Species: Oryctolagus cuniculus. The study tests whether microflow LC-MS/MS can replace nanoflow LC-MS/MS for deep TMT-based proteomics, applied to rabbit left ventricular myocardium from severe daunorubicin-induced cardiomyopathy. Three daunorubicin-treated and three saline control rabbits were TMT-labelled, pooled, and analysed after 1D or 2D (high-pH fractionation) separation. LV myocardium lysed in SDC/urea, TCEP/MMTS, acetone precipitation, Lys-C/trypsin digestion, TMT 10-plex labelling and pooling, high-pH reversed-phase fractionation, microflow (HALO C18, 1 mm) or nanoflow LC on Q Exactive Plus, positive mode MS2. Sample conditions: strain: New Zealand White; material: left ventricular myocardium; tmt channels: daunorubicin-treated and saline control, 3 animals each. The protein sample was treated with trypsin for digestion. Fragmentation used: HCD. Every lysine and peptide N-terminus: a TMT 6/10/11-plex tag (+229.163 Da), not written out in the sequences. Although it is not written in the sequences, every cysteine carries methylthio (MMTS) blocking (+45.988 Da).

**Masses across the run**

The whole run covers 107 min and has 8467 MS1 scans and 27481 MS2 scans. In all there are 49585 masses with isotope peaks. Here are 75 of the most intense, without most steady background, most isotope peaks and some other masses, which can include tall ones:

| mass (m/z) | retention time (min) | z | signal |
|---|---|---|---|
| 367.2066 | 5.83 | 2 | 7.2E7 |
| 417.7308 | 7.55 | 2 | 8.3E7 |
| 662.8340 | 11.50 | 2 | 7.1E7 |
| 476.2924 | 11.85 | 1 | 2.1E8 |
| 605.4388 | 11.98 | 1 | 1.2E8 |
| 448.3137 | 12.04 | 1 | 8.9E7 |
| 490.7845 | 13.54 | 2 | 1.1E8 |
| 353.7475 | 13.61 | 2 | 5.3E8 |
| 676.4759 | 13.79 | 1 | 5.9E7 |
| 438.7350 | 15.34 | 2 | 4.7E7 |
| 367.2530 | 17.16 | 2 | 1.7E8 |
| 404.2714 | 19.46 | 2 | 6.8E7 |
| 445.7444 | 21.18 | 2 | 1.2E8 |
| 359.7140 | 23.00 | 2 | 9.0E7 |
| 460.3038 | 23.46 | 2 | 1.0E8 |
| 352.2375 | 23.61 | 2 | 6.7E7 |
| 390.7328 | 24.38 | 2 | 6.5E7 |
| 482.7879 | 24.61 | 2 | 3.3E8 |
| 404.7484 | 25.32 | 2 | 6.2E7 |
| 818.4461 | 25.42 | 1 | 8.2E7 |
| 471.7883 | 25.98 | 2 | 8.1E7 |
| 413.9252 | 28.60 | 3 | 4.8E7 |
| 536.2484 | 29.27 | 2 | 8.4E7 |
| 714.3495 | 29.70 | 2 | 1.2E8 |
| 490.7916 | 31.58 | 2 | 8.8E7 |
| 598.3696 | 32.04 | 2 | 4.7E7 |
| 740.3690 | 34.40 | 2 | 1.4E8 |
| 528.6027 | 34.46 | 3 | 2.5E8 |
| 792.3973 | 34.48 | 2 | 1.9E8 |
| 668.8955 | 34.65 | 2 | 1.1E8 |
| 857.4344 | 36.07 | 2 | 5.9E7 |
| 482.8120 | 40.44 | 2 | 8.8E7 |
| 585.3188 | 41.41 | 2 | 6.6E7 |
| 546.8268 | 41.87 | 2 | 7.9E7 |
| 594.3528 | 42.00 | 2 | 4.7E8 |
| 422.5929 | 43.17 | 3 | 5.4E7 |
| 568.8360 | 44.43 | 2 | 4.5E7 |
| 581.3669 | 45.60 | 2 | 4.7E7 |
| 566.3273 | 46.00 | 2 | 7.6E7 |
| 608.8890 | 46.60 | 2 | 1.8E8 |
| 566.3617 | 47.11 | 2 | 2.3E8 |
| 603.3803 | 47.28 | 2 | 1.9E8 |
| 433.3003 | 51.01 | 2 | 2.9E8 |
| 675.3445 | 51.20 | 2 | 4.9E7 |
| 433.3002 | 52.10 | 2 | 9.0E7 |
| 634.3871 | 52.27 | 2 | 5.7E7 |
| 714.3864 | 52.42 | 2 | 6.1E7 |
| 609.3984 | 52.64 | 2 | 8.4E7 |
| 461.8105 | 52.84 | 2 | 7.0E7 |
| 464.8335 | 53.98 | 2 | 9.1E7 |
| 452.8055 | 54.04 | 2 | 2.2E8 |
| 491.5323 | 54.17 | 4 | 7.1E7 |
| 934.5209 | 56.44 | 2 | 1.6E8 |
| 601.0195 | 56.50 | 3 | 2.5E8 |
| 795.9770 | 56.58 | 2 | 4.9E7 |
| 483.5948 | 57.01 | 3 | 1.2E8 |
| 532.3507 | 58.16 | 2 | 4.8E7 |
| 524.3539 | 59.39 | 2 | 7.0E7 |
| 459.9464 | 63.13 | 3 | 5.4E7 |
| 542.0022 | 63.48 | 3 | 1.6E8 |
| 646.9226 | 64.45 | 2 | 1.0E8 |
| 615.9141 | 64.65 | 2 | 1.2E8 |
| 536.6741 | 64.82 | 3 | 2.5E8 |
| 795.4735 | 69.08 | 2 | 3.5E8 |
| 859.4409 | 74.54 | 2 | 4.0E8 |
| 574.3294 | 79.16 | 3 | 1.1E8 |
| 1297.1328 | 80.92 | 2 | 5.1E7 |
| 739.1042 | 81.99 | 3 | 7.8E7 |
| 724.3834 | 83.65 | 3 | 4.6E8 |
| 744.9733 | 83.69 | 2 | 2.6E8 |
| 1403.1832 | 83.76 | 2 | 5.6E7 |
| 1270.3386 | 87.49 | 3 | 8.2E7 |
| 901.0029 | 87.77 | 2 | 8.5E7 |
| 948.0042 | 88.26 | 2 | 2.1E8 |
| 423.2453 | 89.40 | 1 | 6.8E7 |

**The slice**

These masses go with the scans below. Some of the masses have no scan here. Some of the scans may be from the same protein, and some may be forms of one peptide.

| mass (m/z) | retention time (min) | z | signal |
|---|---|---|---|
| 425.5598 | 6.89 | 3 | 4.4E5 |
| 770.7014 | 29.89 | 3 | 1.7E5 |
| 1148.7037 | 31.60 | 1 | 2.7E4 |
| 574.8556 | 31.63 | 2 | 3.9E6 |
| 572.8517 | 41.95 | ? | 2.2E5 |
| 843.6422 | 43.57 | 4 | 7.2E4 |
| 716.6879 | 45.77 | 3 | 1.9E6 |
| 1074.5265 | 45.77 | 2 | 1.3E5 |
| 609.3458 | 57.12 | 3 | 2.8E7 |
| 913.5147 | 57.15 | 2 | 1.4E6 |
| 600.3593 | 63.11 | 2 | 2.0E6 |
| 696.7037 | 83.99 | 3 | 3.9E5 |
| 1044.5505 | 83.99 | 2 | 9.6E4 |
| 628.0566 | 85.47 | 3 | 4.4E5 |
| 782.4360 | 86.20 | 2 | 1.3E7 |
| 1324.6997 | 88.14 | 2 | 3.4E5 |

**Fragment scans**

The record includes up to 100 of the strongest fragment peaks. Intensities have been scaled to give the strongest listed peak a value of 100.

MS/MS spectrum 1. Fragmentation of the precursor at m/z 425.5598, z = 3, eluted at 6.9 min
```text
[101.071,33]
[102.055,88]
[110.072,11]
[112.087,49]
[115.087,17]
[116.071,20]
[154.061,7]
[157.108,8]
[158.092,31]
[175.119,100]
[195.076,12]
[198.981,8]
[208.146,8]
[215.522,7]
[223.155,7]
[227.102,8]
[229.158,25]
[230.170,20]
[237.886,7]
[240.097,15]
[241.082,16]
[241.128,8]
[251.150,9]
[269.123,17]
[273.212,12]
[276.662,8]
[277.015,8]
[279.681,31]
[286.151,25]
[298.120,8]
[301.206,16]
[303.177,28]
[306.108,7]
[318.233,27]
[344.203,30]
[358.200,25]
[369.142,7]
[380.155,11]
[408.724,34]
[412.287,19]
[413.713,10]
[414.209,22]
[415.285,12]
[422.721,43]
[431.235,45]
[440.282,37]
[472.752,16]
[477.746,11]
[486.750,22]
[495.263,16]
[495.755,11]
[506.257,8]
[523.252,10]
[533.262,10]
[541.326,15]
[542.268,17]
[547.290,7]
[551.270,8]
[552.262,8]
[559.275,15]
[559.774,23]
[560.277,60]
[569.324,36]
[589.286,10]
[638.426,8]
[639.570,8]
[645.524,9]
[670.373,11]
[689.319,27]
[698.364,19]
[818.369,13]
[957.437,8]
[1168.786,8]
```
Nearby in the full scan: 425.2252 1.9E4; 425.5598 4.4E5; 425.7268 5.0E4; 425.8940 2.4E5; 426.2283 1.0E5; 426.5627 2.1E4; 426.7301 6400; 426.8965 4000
Assignments:
175.119,y_1
303.177,y_2
431.235,y_3
560.277,y_4
689.319,y_5
818.369,y_6
301.206,b_1
229.158,b_2^2
358.200,b_4^2
422.721,b_5^2
486.750,b_6^2
157.108,y_1-18
158.092,y_1-17
286.151,y_2-17
414.209,y_3-17
542.268,y_4-18
957.437,y_7-17
440.282,b_2-17
569.324,b_3-17
698.364,b_4-17
413.713,b_5-18^2
477.746,b_6-18^2
273.212,a_1
101.071,imm. Q
102.055,imm. E
112.087,imm. R-17
230.170,intact tag
Peptide candidates:
1. AREEEQQR (high)

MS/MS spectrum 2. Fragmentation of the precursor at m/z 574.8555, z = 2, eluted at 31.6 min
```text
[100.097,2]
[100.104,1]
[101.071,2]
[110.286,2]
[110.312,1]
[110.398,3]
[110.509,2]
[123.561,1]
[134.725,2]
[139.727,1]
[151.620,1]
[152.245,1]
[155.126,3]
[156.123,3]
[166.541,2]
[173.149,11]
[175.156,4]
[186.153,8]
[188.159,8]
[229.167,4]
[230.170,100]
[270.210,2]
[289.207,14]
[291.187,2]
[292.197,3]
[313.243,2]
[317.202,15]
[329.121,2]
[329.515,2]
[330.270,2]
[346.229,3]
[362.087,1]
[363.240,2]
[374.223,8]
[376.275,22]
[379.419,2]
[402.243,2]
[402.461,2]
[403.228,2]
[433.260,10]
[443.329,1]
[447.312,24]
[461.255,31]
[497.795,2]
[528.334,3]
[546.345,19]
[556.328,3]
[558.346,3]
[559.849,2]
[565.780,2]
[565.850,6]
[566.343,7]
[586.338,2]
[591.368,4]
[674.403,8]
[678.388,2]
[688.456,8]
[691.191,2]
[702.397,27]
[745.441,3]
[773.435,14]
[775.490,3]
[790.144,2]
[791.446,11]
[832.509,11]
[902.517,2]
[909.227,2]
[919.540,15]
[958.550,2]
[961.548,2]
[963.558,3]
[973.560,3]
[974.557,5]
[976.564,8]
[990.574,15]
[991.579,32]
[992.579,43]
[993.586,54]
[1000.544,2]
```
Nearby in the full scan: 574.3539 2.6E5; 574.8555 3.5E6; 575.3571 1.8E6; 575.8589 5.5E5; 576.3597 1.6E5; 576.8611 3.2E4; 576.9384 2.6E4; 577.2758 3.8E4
Assignments:
376.275,y_1
447.312,y_2
688.456,y_4
775.490,y_5
832.509,y_6
317.202,b_1
374.223,b_2
461.255,b_3
702.397,b_5
773.435,b_6
558.346,y_3-17
556.328,b_4-18
289.207,a_1
346.229,a_2
433.260,a_3
674.403,a_5
745.441,a_6
565.850,parent-18^2
566.343,parent-17^2
101.071,imm. Q
230.170,intact tag
Peptide candidates:
1. SGSIQAK (fairly high)

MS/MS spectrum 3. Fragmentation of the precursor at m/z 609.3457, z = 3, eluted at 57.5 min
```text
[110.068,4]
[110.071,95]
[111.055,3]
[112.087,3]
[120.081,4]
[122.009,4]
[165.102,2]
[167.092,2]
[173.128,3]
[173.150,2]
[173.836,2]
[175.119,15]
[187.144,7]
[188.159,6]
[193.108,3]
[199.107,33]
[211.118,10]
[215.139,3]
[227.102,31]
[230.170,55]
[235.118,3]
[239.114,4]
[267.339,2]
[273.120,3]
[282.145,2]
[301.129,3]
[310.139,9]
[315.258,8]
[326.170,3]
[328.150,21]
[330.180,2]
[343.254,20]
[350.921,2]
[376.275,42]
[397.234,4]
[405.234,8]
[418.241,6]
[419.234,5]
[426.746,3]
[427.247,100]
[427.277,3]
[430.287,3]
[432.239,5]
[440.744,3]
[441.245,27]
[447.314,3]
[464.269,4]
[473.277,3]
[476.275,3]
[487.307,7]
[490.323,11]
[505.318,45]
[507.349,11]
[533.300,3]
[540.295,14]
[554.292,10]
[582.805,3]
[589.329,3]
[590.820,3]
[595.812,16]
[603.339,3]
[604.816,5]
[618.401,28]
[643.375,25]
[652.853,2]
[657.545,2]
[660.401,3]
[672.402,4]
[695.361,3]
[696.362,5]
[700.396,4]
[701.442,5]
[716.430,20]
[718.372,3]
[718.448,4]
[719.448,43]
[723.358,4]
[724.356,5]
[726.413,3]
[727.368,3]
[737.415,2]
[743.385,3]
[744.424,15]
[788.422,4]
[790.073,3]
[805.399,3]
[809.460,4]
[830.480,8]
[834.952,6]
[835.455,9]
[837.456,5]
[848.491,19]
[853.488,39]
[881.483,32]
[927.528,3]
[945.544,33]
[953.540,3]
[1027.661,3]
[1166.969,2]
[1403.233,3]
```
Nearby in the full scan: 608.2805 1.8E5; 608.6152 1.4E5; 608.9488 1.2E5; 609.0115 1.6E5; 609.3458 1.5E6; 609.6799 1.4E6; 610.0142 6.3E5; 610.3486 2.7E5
Assignments:
376.275,y_1
505.318,y_2
618.401,y_3
719.448,y_4
848.491,y_5
945.544,y_6
473.277,y_6^2
343.254,b_1
490.323,b_2
643.375,b_3
744.424,b_4
881.483,b_5
441.245,b_5^2
554.292,b_7^2
604.816,b_8^2
487.307,y_2-18
701.442,y_4-18
830.480,y_5-18
927.528,y_6-18
464.269,y_6-18^2
726.413,b_4-18
432.239,b_5-18^2
595.812,b_8-18^2
315.258,a_1
716.430,a_4
853.488,a_5
603.339,parent-18^3
187.144,internal-TL-28
199.107,internal-PE-28
211.118,internal-TH-28
215.139,internal-TL
227.102,internal-PE
235.118,internal-HP
239.114,internal-TH
301.129,internal-FH(+15.99)
310.139,internal-PET-18
328.150,internal-PET
110.071,imm. H
120.081,imm. F
230.170,intact tag
Peptide candidates:
1. LFH(+15.99)THPETLEK (fairly high)

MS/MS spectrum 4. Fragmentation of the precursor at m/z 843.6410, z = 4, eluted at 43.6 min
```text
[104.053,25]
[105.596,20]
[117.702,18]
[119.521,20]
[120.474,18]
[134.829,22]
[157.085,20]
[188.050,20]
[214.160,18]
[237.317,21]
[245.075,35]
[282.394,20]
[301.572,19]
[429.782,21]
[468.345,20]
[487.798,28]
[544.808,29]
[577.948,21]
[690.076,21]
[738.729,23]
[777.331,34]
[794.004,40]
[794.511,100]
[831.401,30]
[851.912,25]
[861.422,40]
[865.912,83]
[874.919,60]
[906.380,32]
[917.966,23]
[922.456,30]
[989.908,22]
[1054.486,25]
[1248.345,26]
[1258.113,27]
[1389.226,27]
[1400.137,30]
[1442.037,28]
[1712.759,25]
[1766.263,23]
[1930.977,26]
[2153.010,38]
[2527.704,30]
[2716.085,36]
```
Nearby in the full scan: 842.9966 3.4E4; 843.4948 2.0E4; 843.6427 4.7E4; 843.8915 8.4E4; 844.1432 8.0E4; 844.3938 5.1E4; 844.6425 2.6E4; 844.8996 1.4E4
Assignments:
777.331,y_6
906.380,y_7
429.782,b_3^2
544.808,b_5^2
831.401,b_10^2
874.919,b_11^2
1054.486,b_14^2
865.912,b_11-18^2
922.456,b_12-18^2
104.053,imm. M
Peptide candidates:
1. KRDDDEEEEGSIMN(+0.98)GSTIEDEEQTR (fairly high)

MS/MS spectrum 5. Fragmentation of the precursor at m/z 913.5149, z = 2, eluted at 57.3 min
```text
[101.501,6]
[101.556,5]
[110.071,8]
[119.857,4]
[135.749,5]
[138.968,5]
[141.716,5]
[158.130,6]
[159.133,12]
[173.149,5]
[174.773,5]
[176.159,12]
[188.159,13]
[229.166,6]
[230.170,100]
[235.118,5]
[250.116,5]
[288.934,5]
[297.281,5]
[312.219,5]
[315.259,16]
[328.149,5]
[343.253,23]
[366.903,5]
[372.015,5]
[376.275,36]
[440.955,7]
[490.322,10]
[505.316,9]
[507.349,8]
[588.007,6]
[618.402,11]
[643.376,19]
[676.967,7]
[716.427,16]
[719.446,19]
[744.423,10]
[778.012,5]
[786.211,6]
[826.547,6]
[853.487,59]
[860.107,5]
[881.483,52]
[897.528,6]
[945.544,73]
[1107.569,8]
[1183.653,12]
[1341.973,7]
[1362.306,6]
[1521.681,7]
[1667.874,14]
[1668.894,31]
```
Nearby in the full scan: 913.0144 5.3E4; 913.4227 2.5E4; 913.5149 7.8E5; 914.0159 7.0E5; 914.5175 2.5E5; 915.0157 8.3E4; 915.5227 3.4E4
Same neutral mass as scan 3, at another charge and at about the same time. Recurring here: that scan's b_3, b_4, b_5, y_1, y_2, y_3, y_4 and y_6.
Assignments:
376.275,y_1
505.316,y_2
618.402,y_3
719.446,y_4
945.544,y_6
1183.653,y_8
343.253,b_1
490.322,b_2
643.376,b_3
744.423,b_4
881.483,b_5
1107.569,b_7
315.259,a_1
716.427,a_4
853.487,a_5
235.118,internal-HP
328.149,internal-PET
110.071,imm. H
230.170,intact tag
Peptide candidates:
1. LFH(+15.99)THPETLEK (fairly high)

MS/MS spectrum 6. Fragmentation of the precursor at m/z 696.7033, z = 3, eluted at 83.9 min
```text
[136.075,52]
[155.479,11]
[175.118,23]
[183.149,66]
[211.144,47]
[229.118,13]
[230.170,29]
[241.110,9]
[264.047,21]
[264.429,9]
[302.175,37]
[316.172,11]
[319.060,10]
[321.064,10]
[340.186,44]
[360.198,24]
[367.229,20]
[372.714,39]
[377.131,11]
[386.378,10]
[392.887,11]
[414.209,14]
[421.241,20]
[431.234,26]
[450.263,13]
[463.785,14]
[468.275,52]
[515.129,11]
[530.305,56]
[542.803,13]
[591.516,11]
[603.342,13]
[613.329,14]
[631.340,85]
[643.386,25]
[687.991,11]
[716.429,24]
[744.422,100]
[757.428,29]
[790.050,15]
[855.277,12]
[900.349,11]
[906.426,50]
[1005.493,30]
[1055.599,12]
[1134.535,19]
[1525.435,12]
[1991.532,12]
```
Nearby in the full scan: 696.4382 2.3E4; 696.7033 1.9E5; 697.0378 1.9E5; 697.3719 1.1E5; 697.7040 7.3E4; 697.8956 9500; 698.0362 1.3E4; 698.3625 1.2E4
Assignments:
175.118,y_1
360.198,y_3
431.234,y_4
530.305,y_5
643.386,y_6
757.428,y_7
906.426,y_8
1005.493,y_9
1134.535,y_10
367.229,b_1
468.275,b_2
631.340,b_3
316.172,b_3^2
744.422,b_4
372.714,b_4^2
421.241,b_5^2
414.209,y_4-17
450.263,b_2-18
613.329,b_3-18
603.342,a_3
716.429,a_4
183.149,internal-LP-28
211.144,internal-LP
229.118,internal-EV
264.047,internal-CN
340.186,internal-PLE
377.131,internal-CNI
136.075,imm. Y
230.170,intact tag
Peptide candidates:
1. HTYLPLEVCNIVAGQR (high)

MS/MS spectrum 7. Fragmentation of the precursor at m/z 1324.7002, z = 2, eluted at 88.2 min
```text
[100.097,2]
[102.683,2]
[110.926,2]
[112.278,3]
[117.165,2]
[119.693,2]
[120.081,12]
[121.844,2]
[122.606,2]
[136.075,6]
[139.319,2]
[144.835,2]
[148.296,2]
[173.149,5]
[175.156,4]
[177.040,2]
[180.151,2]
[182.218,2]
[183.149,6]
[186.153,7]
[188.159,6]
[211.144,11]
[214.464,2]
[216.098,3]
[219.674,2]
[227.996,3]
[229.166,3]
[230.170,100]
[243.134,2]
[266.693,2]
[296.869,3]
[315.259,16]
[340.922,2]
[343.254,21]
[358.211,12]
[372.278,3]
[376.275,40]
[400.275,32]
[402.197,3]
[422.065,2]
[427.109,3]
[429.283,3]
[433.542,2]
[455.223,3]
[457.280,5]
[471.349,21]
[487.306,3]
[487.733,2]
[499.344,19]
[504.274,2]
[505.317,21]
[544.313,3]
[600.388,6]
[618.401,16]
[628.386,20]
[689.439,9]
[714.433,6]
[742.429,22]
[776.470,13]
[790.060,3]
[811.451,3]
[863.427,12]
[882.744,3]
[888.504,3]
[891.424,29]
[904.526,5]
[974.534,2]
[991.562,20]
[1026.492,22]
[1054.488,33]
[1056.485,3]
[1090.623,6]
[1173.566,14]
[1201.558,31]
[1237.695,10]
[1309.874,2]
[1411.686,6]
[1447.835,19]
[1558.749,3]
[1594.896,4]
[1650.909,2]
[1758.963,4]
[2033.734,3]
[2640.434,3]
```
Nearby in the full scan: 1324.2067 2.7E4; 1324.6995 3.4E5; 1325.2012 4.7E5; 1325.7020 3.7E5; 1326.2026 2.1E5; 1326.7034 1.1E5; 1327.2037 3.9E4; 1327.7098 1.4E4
Assignments:
376.275,y_1
505.317,y_2
618.401,y_3
689.439,y_4
776.470,y_5
904.526,y_6
991.562,y_7
1090.623,y_8
1237.695,y_9
1447.835,y_11
1594.896,y_12
343.254,b_1
400.275,b_2
499.344,b_3
628.386,b_4
742.429,b_5
891.424,b_6
1054.488,b_7
1201.558,b_8
1411.686,b_10
1558.749,b_11
487.306,y_2-18
600.388,y_3-18
974.534,y_7-17
315.259,a_1
372.278,a_2
471.349,a_3
714.433,a_5
863.427,a_6
1026.492,a_7
1173.566,a_8
183.149,internal-PI-28
211.144,internal-PI
216.098,internal-SQ
243.134,internal-LE
358.211,internal-FPI
402.197,internal-VSQS
427.109,internal-NCY
457.280,internal-PIFV
544.313,internal-PIFVS
120.081,imm. F
136.075,imm. Y
230.170,intact tag
Peptide candidates:
1. LGVENCYFPIFVSQSALEK (high)

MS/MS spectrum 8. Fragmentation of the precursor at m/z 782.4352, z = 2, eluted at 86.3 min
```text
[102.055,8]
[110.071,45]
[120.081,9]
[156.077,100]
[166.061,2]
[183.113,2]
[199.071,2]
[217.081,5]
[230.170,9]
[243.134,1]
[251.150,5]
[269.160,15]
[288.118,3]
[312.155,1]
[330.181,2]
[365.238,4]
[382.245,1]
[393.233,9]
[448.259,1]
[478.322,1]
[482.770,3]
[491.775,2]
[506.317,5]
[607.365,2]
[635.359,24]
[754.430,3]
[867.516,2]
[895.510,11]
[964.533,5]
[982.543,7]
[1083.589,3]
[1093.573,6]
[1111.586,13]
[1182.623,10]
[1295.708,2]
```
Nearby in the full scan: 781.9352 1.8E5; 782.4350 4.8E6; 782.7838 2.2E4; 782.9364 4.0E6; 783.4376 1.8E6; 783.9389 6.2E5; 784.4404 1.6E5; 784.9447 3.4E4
Assignments:
156.077,y_1
269.160,y_2
382.245,y_3
393.233,b_1
506.317,b_2
635.359,b_3
895.510,b_5
982.543,b_6
1111.586,b_7
1182.623,b_8
1295.708,b_9
251.150,y_2-18
964.533,b_6-18
1093.573,b_7-18
365.238,a_1
478.322,a_2
607.365,a_3
867.516,a_5
1083.589,a_7
199.071,internal-SE-18
217.081,internal-SE
243.134,internal-LE
288.118,internal-SEA
102.055,imm. E
110.071,imm. H
120.081,imm. F
230.170,intact tag
Peptide candidates:
1. YLEFISEAIIH (high)

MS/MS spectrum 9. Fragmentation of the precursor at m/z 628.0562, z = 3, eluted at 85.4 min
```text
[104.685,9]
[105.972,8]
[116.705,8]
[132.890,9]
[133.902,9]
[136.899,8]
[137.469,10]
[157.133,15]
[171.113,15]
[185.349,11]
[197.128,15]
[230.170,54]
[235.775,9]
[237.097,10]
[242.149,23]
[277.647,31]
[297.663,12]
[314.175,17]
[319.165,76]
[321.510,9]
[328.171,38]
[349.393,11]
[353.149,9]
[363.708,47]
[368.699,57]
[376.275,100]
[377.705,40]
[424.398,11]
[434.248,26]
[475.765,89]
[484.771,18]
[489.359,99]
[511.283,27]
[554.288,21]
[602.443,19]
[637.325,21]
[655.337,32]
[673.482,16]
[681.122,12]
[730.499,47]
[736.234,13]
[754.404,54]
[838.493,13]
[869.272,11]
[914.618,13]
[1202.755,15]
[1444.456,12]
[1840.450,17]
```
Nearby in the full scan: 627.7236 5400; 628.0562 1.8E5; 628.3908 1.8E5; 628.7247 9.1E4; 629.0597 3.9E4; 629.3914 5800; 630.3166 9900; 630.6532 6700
Assignments:
376.275,y_1
489.359,y_2
602.443,y_3
673.482,y_4
730.499,y_5
914.618,y_7
554.288,b_3
277.647,b_3^2
655.337,b_4
328.171,b_4^2
754.404,b_5
377.705,b_5^2
434.248,b_6^2
484.771,b_7^2
637.325,b_4-18
319.165,b_4-18^2
368.699,b_5-18^2
475.765,b_7-18^2
511.283,b_8-18^2
171.113,internal-LG
242.149,internal-ALG
230.170,intact tag
Peptide candidates:
1. H(+15.99)GNTVLTALGAILK (medium)

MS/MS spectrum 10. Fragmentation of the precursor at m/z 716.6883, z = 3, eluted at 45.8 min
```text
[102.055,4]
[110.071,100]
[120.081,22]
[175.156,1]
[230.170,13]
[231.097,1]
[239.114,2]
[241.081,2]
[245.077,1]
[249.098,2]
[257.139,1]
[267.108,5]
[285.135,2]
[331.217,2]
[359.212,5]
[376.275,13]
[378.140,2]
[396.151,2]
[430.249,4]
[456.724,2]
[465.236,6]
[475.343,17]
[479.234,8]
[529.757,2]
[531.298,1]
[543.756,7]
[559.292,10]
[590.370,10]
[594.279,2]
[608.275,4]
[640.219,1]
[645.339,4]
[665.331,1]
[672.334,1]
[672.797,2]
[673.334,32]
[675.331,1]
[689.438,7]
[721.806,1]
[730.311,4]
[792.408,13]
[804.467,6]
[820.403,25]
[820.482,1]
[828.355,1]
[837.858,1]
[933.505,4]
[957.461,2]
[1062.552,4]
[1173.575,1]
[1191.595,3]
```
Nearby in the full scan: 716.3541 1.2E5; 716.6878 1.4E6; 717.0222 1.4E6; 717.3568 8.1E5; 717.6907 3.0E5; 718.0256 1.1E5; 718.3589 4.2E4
Assignments:
376.275,y_1
475.343,y_2
590.370,y_3
689.438,y_4
804.467,y_5
933.505,y_6
1062.552,y_7
1191.595,y_8
359.212,b_1
430.249,b_2
559.292,b_3
673.334,b_4
820.403,b_5
957.461,b_6
479.234,b_6^2
543.756,b_7^2
608.275,b_8^2
672.797,b_9^2
730.311,b_10^2
1173.575,y_8-18
828.355,b_12-18^2
331.217,a_1
531.298,a_3
645.339,a_4
792.408,a_5
239.114,internal-HE-28
245.077,internal-ED
249.098,internal-HE-18
257.139,internal-FH-28
267.108,internal-HE
285.135,internal-FH
378.140,internal-HEE-18
396.151,internal-HEE
102.055,imm. E
110.071,imm. H
120.081,imm. F
230.170,intact tag
Peptide candidates:
1. EAENFHEEEDVDVK (high)

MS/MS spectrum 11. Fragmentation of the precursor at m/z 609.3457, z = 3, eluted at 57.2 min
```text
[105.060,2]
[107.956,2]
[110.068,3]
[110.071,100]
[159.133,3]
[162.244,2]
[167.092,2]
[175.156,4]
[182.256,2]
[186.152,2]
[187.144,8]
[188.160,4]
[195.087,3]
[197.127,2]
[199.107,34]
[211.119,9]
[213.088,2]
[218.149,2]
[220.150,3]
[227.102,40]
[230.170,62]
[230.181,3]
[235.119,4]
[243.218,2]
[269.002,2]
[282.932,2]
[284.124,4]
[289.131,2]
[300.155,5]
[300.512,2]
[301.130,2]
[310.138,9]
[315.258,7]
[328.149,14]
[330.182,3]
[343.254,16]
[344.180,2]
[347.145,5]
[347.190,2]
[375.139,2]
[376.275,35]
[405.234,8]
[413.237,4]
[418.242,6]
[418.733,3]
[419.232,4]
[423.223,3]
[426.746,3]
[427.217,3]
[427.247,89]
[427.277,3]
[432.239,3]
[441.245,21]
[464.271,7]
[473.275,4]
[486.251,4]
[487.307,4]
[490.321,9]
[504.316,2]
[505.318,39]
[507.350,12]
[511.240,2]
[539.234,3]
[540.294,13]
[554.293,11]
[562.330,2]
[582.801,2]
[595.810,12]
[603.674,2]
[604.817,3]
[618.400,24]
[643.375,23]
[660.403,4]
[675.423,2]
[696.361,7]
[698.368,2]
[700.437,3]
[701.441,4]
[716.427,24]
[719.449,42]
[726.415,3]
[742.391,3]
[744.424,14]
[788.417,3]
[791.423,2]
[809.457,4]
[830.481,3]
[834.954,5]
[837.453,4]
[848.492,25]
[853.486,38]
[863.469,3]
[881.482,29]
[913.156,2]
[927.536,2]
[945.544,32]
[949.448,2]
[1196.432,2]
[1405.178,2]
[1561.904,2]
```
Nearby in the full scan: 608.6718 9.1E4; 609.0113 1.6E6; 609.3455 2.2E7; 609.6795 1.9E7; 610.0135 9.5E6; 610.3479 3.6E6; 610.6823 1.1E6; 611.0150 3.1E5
The same precursor as scan 3 and at about the same time. Shared peaks include scan 3's b_8^2, y_1, y_2, y_3, y_4, y_5, y_6 and y_6^2.
Assignments:
376.275,y_1
505.318,y_2
618.400,y_3
719.449,y_4
848.492,y_5
945.544,y_6
473.275,y_6^2
742.391,y_10^2
343.254,b_1
490.321,b_2
643.375,b_3
744.424,b_4
881.482,b_5
441.245,b_5^2
554.293,b_7^2
604.817,b_8^2
487.307,y_2-18
701.441,y_4-18
830.481,y_5-18
927.536,y_6-18
464.271,y_6-18^2
726.415,b_4-18
863.469,b_5-18
432.239,b_5-18^2
595.810,b_8-18^2
315.258,a_1
716.427,a_4
853.486,a_5
603.674,parent-17^3
199.107,internal-PE-28
227.102,internal-PE
235.119,internal-HP
301.130,internal-FH(+15.99)
310.138,internal-PET-18
328.149,internal-PET
344.180,internal-ETL
539.234,internal-FH(+15.99)TH
110.071,imm. H
230.170,intact tag
Peptide candidates:
1. LFH(+15.99)THPETLEK (fairly high)

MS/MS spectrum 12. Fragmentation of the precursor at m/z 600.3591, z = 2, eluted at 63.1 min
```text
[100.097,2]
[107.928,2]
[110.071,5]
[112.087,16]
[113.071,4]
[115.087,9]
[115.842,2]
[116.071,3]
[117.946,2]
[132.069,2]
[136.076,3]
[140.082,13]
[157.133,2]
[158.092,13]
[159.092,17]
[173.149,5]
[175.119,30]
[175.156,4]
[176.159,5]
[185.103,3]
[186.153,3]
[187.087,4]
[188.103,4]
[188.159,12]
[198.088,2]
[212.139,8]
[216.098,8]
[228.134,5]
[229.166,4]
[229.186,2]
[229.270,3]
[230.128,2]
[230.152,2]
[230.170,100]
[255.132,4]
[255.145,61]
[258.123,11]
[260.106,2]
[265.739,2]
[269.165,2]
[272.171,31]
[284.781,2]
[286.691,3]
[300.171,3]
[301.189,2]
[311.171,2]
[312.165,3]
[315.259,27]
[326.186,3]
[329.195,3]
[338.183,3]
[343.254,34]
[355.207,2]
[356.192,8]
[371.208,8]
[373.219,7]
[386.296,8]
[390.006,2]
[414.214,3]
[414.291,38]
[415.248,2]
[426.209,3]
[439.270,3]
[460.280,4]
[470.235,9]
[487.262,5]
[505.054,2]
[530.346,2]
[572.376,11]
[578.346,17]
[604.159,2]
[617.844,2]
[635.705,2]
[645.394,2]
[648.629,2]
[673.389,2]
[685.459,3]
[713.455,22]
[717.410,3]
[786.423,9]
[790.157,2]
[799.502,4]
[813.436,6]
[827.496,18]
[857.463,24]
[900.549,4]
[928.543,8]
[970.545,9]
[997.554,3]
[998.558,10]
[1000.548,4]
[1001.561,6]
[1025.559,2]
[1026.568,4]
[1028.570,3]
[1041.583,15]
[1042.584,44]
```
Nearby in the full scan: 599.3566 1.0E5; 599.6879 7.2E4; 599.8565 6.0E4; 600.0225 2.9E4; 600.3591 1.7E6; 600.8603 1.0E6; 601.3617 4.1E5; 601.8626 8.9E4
Assignments:
175.119,y_1
272.171,y_2
373.219,y_3
487.262,y_4
786.423,y_6
857.463,y_7
343.254,b_1
414.291,b_2
713.455,b_4
827.496,b_5
928.543,b_6
158.092,y_1-17
255.145,y_2-17
355.207,y_3-18
356.192,y_3-17
470.235,y_4-17
315.259,a_1
386.296,a_2
572.376,a_3
685.459,a_4
799.502,a_5
900.549,a_6
188.103,internal-NT-28
198.088,internal-NT-18
216.098,internal-NT
228.134,internal-IN
230.128,internal-AW-28
258.123,internal-AW
300.171,internal-WI
371.208,internal-AWI
414.214,internal-WIN
112.087,imm. R-17
159.092,imm. W
230.170,intact tag
Peptide candidates:
1. LAWINTPR (high)

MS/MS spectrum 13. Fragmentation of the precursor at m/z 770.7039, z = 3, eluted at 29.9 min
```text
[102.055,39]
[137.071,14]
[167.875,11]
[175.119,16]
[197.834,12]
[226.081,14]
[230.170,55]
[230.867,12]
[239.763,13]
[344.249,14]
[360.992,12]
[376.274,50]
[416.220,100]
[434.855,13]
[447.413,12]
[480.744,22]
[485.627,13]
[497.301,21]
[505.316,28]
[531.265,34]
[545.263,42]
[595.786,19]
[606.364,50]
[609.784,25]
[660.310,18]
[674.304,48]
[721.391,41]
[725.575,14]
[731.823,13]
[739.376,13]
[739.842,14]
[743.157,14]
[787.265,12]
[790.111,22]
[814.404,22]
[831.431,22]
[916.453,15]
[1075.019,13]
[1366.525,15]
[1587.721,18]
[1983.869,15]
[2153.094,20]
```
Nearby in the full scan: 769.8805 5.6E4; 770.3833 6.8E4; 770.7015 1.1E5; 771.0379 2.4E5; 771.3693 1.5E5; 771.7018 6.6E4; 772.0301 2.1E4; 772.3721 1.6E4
Assignments:
376.274,y_1
505.316,y_2
606.364,y_3
721.391,y_4
831.431,b_5
416.220,b_5^2
480.744,b_6^2
545.263,b_7^2
609.784,b_8^2
674.304,b_9^2
731.823,y_10-17^2
497.301,b_2-17
814.404,b_5-17
102.055,imm. E
230.170,intact tag
Peptide candidates:
1. RQMADEEEENQDTEK (high)

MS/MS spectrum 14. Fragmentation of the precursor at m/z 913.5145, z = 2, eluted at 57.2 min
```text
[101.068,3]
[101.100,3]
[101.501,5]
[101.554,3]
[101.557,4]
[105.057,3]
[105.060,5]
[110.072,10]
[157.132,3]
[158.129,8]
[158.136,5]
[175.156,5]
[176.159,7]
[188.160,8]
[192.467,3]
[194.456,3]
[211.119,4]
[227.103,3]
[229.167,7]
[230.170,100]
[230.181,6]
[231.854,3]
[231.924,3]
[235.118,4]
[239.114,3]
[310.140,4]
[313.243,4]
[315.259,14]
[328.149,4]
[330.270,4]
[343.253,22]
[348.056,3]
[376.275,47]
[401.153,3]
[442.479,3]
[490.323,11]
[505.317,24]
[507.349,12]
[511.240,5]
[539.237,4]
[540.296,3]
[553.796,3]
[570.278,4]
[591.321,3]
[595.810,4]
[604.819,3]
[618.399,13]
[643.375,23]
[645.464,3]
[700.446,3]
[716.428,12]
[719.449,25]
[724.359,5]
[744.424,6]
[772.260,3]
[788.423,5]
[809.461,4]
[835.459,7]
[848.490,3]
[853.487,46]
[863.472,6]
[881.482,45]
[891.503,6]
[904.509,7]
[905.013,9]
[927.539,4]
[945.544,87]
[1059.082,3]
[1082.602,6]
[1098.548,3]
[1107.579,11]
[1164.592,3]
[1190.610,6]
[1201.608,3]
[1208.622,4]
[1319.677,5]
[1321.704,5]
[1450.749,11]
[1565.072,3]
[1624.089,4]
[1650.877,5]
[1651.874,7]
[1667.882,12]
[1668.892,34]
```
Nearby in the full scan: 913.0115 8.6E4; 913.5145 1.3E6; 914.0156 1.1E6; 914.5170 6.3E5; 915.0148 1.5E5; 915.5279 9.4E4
The same precursor as scan 5 and at about the same time. Recurring here: that scan's b_4, b_5, b_7, y_1, y_2, y_3, y_4 and y_6.
Assignments:
376.275,y_1
505.317,y_2
618.399,y_3
719.449,y_4
848.490,y_5
945.544,y_6
1082.602,y_7
343.253,b_1
490.323,b_2
643.375,b_3
744.424,b_4
881.482,b_5
1107.579,b_7
1208.622,b_8
604.819,b_8^2
1321.704,b_9
1450.749,b_10
927.539,y_6-18
1319.677,y_9-17
863.472,b_5-18
1190.610,b_8-18
595.810,b_8-18^2
315.259,a_1
716.428,a_4
853.487,a_5
904.509,parent-18^2
211.119,internal-TH-28
227.103,internal-PE
235.118,internal-HP
239.114,internal-TH
310.140,internal-PET-18
328.149,internal-PET
539.237,internal-FH(+15.99)TH
570.278,internal-PETLE
110.072,imm. H
230.170,intact tag
905.013,parent-18^2 13C
Peptide candidates:
1. LFH(+15.99)THPETLEK (fairly high)

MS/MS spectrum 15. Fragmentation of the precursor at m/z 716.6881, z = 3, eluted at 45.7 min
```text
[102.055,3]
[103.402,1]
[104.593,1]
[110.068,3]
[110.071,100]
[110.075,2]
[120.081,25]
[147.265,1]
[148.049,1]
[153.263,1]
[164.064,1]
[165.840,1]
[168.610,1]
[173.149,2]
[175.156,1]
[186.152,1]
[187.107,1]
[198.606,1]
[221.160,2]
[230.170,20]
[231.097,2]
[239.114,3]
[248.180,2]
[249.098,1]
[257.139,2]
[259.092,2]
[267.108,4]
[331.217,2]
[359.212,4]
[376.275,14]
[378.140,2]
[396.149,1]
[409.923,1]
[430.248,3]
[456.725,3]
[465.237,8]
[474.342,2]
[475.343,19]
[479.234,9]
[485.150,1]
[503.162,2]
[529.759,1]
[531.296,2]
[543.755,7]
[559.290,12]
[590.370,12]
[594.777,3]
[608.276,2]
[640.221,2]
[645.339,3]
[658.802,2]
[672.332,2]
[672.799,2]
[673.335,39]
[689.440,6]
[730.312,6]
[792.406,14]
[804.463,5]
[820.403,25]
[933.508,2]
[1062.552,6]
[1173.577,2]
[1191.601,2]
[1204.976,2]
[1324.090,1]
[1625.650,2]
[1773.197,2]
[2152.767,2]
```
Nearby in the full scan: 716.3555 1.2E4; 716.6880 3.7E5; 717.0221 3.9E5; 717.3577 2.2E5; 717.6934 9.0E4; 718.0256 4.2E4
The same precursor as scan 10 and at about the same time. The peaks in common include that scan's y_1, y_2, y_3, y_4, y_5, y_6, y_7 and y_8.
Assignments:
376.275,y_1
475.343,y_2
590.370,y_3
689.440,y_4
804.463,y_5
933.508,y_6
1062.552,y_7
1191.601,y_8
359.212,b_1
430.248,b_2
559.290,b_3
673.335,b_4
820.403,b_5
479.234,b_6^2
543.755,b_7^2
608.276,b_8^2
672.799,b_9^2
730.312,b_10^2
1173.577,y_8-18
331.217,a_1
531.296,a_3
645.339,a_4
792.406,a_5
231.097,internal-EE-28
239.114,internal-HE-28
249.098,internal-HE-18
259.092,internal-EE
267.108,internal-HE
378.140,internal-HEE-18
396.149,internal-HEE
503.162,internal-EEED
102.055,imm. E
110.071,imm. H
120.081,imm. F
230.170,intact tag
Peptide candidates:
1. EAENFHEEEDVDVK (high)

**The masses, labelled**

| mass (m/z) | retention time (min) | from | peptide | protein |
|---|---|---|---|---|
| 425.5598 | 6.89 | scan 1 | AREEEQQR | NEXN |
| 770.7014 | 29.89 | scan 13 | RQMADEEEENQDTEK | NEXN |
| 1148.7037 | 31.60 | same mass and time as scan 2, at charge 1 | SGSIQAK | NEXN |
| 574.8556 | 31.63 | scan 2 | SGSIQAK | NEXN |
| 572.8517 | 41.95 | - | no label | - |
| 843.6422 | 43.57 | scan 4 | KRDDDEEEEGSIMN(+0.98)GSTIEDEEQTR | NEXN |
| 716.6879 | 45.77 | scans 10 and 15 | EAENFHEEEDVDVK | NEXN |
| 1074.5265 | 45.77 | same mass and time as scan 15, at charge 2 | EAENFHEEEDVDVK | NEXN |
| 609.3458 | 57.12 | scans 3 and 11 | LFH(+15.99)THPETLEK | MB |
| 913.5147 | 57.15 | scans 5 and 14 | LFH(+15.99)THPETLEK | MB |
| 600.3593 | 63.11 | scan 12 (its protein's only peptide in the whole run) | LAWINTPR | PRDX4 (rests on one peptide) |
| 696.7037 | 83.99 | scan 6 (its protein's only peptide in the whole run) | HTYLPLEVCNIVAGQR | AGO2 (rests on one peptide) |
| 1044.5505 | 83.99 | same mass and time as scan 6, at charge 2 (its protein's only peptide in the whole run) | HTYLPLEVCNIVAGQR | AGO2 (rests on one peptide) |
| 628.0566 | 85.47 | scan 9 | H(+15.99)GNTVLTALGAILK (uncertain) | MB, if the peptide is right |
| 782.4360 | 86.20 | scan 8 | YLEFISEAIIH | MB |
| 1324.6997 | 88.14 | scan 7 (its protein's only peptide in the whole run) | LGVENCYFPIFVSQSALEK | EPRS1 (rests on one peptide) |

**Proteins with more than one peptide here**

- Scans 1, 2, 4, 10, 13 and 15: 5 peptides of Nexilin (NEXN, A0A5F9C480). These scans cover residues 286-300, 440-446, 485-498, 523-530 and 554-578 of its 675 residues.
- Scans 3, 5, 8, 11 and 14: 2 peptides of Myoglobin (MB, P02170). These scans cover residues 33-43 and 104-114 of its 154 residues. Scan 9 may belong here too.